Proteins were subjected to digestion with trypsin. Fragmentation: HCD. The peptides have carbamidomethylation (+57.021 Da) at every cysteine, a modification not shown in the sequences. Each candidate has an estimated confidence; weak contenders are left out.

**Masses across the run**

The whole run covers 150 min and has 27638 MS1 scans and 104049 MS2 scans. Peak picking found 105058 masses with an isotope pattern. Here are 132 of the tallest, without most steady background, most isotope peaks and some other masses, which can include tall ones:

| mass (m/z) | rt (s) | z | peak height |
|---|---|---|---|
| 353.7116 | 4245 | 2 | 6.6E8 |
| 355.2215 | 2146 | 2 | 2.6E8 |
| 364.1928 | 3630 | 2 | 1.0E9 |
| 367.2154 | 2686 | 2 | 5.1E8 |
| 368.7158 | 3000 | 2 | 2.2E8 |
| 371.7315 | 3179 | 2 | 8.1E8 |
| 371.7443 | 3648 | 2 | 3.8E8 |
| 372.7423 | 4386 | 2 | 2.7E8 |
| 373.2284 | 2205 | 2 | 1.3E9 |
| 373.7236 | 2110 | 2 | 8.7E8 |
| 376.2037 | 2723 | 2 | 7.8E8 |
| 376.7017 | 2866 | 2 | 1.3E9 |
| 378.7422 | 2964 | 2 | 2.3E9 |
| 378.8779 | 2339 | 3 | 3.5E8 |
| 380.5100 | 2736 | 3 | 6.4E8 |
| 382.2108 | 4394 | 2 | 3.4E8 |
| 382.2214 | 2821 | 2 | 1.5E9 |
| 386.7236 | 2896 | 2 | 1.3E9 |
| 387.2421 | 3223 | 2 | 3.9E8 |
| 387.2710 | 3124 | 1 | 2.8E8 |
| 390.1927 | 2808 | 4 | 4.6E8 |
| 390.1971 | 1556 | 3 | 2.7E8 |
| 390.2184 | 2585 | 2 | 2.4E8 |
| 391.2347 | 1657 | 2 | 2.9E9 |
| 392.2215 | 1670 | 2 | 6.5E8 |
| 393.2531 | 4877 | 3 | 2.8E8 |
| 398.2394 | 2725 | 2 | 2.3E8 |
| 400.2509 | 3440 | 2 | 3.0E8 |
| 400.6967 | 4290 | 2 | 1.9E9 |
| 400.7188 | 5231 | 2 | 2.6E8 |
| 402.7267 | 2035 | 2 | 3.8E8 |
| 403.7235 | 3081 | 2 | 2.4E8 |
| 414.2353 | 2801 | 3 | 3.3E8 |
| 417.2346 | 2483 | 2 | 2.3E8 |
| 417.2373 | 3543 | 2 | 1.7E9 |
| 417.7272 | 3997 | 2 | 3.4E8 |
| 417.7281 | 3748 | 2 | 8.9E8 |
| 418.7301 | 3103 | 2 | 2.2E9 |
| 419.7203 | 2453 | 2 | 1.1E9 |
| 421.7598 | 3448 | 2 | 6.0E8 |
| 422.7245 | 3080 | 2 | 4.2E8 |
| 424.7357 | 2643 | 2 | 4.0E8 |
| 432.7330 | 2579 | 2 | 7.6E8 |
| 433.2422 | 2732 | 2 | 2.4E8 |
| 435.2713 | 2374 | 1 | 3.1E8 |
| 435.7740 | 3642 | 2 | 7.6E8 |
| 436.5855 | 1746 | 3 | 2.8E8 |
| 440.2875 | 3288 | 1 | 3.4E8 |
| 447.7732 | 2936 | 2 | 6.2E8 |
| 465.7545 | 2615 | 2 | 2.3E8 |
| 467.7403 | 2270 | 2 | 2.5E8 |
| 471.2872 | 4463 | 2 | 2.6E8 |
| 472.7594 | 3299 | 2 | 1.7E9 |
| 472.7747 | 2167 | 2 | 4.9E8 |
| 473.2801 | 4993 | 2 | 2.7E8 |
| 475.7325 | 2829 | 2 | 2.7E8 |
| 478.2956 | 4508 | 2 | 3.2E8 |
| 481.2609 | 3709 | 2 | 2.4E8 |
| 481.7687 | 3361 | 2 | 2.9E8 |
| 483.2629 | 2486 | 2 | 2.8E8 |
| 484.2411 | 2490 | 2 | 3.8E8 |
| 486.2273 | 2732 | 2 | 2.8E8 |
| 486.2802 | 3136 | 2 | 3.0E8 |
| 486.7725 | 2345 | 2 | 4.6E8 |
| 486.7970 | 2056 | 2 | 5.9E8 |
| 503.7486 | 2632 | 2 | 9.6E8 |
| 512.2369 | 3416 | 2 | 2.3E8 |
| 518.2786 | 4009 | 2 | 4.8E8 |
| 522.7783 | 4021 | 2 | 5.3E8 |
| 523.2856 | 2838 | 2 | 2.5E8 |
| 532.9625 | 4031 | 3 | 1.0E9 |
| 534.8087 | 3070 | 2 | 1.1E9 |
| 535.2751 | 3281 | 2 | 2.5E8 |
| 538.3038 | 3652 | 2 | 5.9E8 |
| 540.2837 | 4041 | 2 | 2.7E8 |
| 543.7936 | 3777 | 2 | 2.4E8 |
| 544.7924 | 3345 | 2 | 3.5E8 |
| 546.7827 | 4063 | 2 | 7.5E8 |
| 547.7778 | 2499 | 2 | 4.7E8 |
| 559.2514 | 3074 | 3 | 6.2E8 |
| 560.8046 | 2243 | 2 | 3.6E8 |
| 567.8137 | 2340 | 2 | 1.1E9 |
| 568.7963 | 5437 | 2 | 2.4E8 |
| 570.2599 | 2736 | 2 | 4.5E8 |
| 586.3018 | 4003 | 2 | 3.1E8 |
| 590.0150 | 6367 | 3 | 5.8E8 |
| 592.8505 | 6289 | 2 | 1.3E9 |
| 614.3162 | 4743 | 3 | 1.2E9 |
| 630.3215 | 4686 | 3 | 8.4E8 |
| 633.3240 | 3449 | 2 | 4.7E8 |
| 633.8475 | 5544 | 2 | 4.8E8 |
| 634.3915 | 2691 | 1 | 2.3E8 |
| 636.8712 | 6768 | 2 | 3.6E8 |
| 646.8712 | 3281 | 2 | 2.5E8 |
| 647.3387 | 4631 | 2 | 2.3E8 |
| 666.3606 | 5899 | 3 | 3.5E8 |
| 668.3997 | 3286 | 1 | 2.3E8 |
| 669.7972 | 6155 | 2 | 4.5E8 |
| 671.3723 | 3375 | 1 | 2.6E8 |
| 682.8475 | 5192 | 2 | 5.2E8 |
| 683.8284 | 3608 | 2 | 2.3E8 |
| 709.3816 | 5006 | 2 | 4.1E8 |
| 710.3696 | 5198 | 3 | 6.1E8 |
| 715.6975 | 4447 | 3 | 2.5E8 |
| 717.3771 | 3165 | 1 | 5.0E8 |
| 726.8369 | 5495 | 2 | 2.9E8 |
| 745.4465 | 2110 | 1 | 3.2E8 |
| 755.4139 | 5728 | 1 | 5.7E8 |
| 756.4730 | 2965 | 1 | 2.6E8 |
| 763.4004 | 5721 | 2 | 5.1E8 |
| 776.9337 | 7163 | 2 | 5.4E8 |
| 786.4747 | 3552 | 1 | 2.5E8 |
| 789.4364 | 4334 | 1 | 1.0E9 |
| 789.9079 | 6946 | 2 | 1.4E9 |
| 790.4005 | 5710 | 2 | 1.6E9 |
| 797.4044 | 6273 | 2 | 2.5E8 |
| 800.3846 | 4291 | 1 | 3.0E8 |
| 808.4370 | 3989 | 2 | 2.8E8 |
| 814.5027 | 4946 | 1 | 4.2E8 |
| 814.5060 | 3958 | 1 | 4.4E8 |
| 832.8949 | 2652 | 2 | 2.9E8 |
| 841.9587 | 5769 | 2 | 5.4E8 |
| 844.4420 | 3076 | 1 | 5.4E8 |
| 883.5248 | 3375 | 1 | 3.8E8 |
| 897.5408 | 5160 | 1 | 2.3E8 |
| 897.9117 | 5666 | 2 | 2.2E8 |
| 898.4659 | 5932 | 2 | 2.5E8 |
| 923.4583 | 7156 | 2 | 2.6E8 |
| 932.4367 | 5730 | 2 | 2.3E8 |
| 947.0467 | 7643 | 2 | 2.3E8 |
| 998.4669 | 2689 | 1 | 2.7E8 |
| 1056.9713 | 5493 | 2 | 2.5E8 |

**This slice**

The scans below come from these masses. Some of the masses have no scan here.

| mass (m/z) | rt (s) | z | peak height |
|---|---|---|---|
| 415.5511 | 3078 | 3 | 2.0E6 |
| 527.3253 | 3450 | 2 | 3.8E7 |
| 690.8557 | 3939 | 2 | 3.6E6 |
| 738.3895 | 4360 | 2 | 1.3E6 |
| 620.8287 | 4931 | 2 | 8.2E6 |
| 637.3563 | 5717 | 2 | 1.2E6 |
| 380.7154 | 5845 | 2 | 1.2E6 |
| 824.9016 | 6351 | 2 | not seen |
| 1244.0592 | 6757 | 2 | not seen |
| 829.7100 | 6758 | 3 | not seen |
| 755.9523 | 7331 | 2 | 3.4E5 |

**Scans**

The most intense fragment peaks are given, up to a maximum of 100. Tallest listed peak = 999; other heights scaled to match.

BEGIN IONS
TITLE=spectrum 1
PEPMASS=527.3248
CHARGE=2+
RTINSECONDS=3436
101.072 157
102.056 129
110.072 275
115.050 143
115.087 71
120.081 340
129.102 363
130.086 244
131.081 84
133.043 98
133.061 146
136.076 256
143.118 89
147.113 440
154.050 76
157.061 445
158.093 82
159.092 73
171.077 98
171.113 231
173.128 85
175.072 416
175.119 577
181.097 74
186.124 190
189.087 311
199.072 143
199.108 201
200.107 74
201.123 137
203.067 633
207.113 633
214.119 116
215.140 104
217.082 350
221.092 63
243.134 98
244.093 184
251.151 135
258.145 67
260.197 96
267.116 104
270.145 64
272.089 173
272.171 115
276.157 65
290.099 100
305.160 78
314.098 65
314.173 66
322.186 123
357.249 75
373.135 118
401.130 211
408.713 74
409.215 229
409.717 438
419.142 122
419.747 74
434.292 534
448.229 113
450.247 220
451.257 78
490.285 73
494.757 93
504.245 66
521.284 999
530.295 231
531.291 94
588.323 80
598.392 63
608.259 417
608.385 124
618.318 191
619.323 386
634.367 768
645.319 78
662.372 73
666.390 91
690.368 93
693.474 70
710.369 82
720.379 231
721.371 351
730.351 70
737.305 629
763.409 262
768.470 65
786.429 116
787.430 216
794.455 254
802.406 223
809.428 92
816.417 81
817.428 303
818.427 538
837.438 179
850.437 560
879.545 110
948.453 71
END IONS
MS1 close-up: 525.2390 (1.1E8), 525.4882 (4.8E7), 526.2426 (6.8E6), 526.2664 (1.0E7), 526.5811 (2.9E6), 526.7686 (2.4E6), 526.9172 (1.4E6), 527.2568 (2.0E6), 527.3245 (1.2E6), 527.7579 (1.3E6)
Peptide call: unidentified

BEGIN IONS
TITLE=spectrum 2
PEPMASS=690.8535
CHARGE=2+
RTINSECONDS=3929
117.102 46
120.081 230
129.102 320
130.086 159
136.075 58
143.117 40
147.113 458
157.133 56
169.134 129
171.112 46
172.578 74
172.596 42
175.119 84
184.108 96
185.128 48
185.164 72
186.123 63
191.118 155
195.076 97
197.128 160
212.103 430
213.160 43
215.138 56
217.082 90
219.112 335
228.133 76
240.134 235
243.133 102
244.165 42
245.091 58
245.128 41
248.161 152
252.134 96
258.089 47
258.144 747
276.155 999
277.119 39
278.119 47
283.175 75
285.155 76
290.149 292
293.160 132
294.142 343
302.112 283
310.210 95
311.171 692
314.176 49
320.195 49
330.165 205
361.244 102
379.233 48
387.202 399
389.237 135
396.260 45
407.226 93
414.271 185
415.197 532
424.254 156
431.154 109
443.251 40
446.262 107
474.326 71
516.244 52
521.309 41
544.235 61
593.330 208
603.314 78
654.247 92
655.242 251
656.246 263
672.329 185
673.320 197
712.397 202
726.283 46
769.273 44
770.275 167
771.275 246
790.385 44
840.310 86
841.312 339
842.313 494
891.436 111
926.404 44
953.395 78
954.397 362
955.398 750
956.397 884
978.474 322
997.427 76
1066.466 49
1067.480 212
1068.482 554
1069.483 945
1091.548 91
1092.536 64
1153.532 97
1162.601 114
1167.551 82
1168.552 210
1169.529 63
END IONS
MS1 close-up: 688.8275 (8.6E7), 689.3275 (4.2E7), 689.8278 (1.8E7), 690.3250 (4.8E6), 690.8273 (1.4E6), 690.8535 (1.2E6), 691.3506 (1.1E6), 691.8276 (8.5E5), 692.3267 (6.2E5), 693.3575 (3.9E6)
Peptide call: FAALSTNETEVAK (0.90)
Fragment matches: 120.081 = Imm-F, 129.102 = y1-H2O, 130.086 = y1-NH3, 147.113 = y1, 191.118 = a2, 219.112 = b2, 290.149 = b3, 330.165 = y6-NH3 2+, 446.262 = y4, 790.385 = y7, 891.436 = y8, 978.474 = y9, 1091.548 = y10, 1162.601 = y11

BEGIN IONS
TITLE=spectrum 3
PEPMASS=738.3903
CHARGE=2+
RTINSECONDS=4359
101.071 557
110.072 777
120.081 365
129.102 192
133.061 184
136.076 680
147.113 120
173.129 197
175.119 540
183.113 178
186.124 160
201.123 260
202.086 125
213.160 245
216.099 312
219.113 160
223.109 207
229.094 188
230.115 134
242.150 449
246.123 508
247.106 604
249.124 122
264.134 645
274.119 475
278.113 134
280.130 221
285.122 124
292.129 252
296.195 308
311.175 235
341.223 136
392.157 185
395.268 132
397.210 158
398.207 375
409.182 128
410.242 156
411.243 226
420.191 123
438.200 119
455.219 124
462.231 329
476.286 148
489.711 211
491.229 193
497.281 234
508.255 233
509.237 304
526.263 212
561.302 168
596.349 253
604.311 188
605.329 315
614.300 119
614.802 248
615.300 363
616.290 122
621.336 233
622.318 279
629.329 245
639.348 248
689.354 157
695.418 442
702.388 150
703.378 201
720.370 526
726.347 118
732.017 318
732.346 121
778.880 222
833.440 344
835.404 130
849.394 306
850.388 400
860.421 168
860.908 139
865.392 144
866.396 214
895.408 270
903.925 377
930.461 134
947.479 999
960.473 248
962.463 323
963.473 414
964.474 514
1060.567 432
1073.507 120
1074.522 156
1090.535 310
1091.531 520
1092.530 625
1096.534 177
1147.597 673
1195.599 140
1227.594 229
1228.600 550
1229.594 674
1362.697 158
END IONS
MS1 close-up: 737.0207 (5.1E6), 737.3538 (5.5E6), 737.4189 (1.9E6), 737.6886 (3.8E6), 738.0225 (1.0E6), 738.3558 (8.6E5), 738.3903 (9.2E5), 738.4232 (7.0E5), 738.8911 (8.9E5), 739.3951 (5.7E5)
Peptide call: ISQSLNLDETTVR (0.99)
Fragment matches: 101.071 = Imm-Q, 173.129 = a2, 175.119 = y1, 183.113 = b2-H2O, 201.123 = b2, 311.175 = b3-H2O, 398.207 = b4-H2O, 476.286 = y4, 605.329 = y5, 629.329 = y11-H2O 2+, 833.440 = y7, 930.461 = y8-NH3, 947.479 = y8, 1060.567 = y9, 1147.597 = y10, 1362.697 = y12

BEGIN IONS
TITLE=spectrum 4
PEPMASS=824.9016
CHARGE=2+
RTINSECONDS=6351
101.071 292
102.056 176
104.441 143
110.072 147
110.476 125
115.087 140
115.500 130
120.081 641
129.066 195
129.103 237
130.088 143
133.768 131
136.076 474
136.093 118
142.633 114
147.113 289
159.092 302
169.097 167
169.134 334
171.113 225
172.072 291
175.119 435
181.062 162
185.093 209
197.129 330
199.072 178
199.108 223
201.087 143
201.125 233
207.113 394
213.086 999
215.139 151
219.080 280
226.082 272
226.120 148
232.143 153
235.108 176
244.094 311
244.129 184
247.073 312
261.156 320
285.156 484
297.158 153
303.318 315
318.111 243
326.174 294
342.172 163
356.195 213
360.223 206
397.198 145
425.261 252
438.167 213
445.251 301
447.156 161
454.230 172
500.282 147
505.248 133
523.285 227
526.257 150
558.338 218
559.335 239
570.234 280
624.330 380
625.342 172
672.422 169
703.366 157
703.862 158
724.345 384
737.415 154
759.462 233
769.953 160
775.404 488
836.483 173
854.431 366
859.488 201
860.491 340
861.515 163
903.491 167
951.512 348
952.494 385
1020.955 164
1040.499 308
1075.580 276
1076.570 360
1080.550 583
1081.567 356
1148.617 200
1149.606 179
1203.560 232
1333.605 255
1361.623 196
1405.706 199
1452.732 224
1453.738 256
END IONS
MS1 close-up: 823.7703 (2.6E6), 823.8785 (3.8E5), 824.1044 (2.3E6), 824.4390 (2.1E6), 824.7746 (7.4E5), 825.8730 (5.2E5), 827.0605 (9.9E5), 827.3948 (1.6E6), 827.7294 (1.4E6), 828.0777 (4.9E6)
Peptide call: ENPDIEDVITYVNK (0.90)
Fragment matches: 102.056 = a1, 129.103 = y1-H2O, 130.088 = y1-NH3, 136.076 = Imm-Y, 147.113 = y1, 226.082 = b2-H2O, 244.094 = b2, 244.129 = y2-NH3, 261.156 = y2, 360.223 = y3, 438.167 = b4-H2O, 523.285 = y4, 570.234 = internal-PDIED, 624.330 = y5, 703.366 = y12 2+, 703.862 = y12 2+ isotope, 737.415 = y6, 836.483 = y7, 951.512 = y8, 1080.550 = y9, 1405.706 = y12

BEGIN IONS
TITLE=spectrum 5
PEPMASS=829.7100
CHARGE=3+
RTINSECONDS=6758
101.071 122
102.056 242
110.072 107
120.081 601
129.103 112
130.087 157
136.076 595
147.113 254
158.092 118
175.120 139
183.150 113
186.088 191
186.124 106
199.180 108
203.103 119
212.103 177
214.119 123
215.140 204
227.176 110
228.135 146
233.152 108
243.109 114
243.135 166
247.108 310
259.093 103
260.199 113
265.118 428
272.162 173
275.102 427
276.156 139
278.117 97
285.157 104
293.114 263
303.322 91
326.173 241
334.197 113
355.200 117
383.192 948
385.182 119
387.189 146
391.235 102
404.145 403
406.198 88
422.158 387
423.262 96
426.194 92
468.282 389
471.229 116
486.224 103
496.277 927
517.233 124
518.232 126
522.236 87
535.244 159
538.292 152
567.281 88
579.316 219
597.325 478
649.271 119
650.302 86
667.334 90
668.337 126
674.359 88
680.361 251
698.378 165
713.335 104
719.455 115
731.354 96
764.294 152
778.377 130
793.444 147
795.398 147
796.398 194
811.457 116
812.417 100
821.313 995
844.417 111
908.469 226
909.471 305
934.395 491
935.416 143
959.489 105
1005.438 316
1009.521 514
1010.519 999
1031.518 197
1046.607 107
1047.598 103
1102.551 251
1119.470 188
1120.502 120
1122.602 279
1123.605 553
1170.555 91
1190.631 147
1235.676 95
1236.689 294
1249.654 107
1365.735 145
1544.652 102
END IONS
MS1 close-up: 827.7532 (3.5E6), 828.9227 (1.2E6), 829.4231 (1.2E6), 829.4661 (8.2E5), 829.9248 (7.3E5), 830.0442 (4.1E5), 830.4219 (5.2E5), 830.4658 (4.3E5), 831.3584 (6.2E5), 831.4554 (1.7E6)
Peptide call: AANQTASSIVDFYNAIGDDEEEK (0.99)
Fragment matches: 101.071 = Imm-Q, 102.056 = Imm-E, 120.081 = Imm-F, 129.103 = y1-H2O, 130.087 = y1-NH3, 136.076 = Imm-Y, 147.113 = y1, 203.103 = y3 2+, 276.156 = y2, 385.182 = b4, 387.189 = y3-H2O, 486.224 = b5, 649.271 = y5, 764.294 = y6, 821.313 = y7, 844.417 = b9, 934.395 = y8, 1005.438 = y9, 1119.470 = y10, 1544.652 = y13
Further peaks fit a co-eluting peptide: EYELLTLQEDYIK, charge 2, m/z 828.92; its peaks: 260.199 = y2, 293.114 = b2, 422.158 = b3, 423.262 = y3, 535.244 = b4, 538.292 = y4, 667.334 = y5, 908.469 = y7, 1009.521 = y8, 1122.602 = y9

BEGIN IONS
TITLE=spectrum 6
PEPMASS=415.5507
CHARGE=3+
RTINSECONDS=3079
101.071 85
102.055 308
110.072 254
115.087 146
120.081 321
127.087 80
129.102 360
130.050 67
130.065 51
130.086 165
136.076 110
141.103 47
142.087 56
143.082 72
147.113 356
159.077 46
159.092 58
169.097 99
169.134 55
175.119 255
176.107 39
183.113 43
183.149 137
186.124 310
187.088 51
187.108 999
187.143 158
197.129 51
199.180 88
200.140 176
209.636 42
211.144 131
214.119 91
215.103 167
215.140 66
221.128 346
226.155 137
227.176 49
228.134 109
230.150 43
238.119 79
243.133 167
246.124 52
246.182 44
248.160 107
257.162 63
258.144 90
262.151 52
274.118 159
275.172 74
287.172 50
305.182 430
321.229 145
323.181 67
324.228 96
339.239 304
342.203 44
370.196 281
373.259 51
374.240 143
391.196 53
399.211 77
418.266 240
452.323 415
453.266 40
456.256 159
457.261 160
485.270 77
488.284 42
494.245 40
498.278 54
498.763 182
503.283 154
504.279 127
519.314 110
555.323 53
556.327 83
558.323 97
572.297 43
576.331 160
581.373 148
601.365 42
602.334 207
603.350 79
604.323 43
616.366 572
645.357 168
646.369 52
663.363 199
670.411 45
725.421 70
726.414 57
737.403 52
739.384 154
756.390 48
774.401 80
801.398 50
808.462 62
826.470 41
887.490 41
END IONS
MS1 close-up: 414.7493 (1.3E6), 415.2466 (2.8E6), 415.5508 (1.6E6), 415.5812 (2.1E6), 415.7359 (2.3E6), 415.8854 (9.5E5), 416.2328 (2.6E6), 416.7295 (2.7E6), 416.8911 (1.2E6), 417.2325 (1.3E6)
Peptide call: TFSGIHNDVVR (0.99)
Fragment matches: 110.072 = Imm-H, 120.081 = Imm-F, 175.119 = y1, 221.128 = a2, 257.162 = y2-NH3, 370.196 = y6 2+, 373.259 = y3, 488.284 = y4, 498.763 = y9 2+, 572.297 = y10 2+, 602.334 = y5, 739.384 = y6

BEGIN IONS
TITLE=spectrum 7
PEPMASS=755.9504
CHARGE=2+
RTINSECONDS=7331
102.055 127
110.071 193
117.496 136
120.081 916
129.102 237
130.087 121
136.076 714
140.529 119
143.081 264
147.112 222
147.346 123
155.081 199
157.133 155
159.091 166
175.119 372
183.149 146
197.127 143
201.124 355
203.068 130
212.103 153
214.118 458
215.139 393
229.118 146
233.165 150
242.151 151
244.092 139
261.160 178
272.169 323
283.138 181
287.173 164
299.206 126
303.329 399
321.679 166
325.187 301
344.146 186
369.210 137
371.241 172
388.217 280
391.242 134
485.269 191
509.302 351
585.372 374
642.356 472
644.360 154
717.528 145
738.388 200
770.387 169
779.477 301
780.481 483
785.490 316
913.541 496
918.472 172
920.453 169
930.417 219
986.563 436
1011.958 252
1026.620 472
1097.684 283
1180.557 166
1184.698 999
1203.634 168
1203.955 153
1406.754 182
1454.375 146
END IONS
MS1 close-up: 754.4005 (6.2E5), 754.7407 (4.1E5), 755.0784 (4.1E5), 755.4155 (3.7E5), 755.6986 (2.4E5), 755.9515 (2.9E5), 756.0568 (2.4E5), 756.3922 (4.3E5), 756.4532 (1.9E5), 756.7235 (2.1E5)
Peptide call: AAAISALQSLLTVPR (0.99)
Fragment matches: 143.081 = b2, 175.119 = y1, 214.118 = b3, 272.169 = y2, 371.241 = y3, 485.269 = b6, 585.372 = y5, 785.490 = y7, 913.541 = y8, 1026.620 = y9, 1097.684 = y10, 1184.698 = y11

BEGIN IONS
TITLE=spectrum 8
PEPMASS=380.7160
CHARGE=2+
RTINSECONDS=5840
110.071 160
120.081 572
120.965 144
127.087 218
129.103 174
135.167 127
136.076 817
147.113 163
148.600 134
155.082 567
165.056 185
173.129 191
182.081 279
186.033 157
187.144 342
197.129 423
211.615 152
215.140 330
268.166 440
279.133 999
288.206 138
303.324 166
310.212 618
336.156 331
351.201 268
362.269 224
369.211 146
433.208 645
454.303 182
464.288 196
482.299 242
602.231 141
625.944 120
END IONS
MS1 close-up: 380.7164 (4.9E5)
Peptide call: LTIPGPY (0.98)
Fragment matches: 127.087 = internal-PG-CO, 136.076 = Imm-Y, 155.082 = internal-PG, 182.081 = y1, 187.144 = a2, 197.129 = b2-H2O, 215.140 = b2, 268.166 = internal-IPG, 279.133 = y2, 310.212 = b3-H2O, 336.156 = y3, 369.211 = internal-TIPG, 433.208 = y4, 454.303 = a5, 464.288 = b5-H2O, 482.299 = b5

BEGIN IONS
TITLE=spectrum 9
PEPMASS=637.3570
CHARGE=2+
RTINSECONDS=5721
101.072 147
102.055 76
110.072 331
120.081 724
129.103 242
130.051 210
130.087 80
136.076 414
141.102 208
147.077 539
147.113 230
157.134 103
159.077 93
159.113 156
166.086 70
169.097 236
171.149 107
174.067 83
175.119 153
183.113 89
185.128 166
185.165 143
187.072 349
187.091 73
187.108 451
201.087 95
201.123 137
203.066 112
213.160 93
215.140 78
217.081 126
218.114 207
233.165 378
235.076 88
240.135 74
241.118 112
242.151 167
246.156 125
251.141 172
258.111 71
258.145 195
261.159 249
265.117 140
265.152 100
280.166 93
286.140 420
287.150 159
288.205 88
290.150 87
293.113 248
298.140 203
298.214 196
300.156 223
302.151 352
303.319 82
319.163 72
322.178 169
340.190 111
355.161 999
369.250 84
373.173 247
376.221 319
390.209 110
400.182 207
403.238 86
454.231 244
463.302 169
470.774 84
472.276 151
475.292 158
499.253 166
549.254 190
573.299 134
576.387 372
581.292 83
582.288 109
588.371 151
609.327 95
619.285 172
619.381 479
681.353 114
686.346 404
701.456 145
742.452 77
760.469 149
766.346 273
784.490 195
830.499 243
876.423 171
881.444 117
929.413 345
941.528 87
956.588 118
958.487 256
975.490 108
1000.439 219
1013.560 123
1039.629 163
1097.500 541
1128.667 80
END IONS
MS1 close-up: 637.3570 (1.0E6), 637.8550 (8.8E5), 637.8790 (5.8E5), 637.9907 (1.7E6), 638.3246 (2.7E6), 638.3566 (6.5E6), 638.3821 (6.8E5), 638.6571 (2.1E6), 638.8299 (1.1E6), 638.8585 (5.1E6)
Peptide call: DSLQELLVTQK (0.90)
Fragment matches: 101.072 = Imm-Q, 102.055 = Imm-E, 129.103 = y1-H2O, 130.087 = y1-NH3, 147.113 = y1, 203.066 = b2, 258.145 = y2-NH3, 298.140 = b3-H2O, 376.221 = y3, 470.774 = y8-H2O 2+, 475.292 = y4, 588.371 = y5, 686.346 = b6, 701.456 = y6, 830.499 = y7, 941.528 = y8-NH3

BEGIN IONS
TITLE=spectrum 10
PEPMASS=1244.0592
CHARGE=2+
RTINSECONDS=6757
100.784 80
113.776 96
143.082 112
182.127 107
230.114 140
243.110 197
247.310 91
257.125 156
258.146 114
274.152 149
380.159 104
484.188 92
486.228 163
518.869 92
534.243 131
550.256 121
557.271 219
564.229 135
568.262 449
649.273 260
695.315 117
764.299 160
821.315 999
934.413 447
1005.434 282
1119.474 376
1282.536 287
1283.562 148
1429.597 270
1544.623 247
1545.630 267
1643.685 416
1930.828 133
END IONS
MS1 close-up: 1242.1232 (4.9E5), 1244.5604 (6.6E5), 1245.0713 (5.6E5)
The same neutral mass as scan 5, in a different charge state and at about the same time. The peaks in common include scan 5's b5, y5, y6, y7, y8, y9, y10 and y13.
Peptide call: AANQTASSIVDFYNAIGDDEEEK (0.99)
Fragment matches: 143.082 = b2, 230.114 = internal-QT, 243.110 = internal-NQ, 257.125 = b3, 258.146 = y2-H2O, 486.228 = b5, 534.243 = y4, 557.271 = b6, 649.273 = y5, 764.299 = y6, 821.315 = y7, 934.413 = y8, 1005.434 = y9, 1119.474 = y10, 1282.536 = y11, 1429.597 = y12, 1544.623 = y13, 1545.630 = y13 isotope, 1643.685 = y14, 1930.828 = y17

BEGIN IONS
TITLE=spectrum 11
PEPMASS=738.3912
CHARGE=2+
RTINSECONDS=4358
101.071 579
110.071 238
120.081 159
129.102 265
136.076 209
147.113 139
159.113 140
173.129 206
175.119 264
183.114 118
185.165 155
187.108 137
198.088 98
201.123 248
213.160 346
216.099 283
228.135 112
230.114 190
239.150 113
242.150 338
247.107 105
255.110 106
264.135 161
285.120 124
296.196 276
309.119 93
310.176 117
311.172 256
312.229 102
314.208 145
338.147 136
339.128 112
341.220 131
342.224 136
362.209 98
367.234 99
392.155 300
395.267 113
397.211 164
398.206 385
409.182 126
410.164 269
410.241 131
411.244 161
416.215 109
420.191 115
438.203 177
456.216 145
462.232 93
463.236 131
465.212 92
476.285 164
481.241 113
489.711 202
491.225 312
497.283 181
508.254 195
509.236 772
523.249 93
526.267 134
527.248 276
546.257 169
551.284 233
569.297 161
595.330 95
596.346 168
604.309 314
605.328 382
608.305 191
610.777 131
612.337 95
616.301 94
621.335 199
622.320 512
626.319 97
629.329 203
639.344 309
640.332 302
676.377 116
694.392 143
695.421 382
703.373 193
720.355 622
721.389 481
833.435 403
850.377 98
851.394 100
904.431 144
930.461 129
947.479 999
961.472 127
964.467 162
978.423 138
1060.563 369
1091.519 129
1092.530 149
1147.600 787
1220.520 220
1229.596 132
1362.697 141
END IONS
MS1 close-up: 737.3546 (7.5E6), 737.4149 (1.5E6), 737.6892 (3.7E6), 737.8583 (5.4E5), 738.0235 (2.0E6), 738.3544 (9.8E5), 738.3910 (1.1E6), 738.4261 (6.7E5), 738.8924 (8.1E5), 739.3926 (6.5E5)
The same precursor as scan 3 and at about the same time. The peaks in common include scan 3's y1, y4, y5, y7, y8, y9, y10 and y12.
Peptide call: ISQSLNLDETTVR (0.99)
Fragment matches: 101.071 = Imm-Q, 173.129 = a2, 175.119 = y1, 183.114 = b2-H2O, 201.123 = b2, 311.172 = b3-H2O, 341.220 = internal-LNL, 398.206 = b4-H2O, 416.215 = b4, 476.285 = y4, 605.328 = y5, 626.319 = b6-NH3, 629.329 = y11-H2O 2+, 720.355 = y6, 833.435 = y7, 930.461 = y8-NH3, 947.479 = y8, 1060.563 = y9, 1147.600 = y10, 1362.697 = y12

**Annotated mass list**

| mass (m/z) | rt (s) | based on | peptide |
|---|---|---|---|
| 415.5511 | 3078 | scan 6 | TFSGIHNDVVR |
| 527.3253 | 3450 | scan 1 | unassigned |
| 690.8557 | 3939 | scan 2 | FAALSTNETEVAK |
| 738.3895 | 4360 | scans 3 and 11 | ISQSLNLDETTVR |
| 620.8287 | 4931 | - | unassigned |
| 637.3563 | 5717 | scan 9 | DSLQELLVTQK |
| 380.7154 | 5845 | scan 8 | LTIPGPY |
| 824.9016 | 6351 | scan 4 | ENPDIEDVITYVNK |
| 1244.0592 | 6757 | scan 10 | AANQTASSIVDFYNAIGDDEEEK |
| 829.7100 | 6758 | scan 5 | AANQTASSIVDFYNAIGDDEEEK |
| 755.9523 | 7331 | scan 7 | AAAISALQSLLTVPR |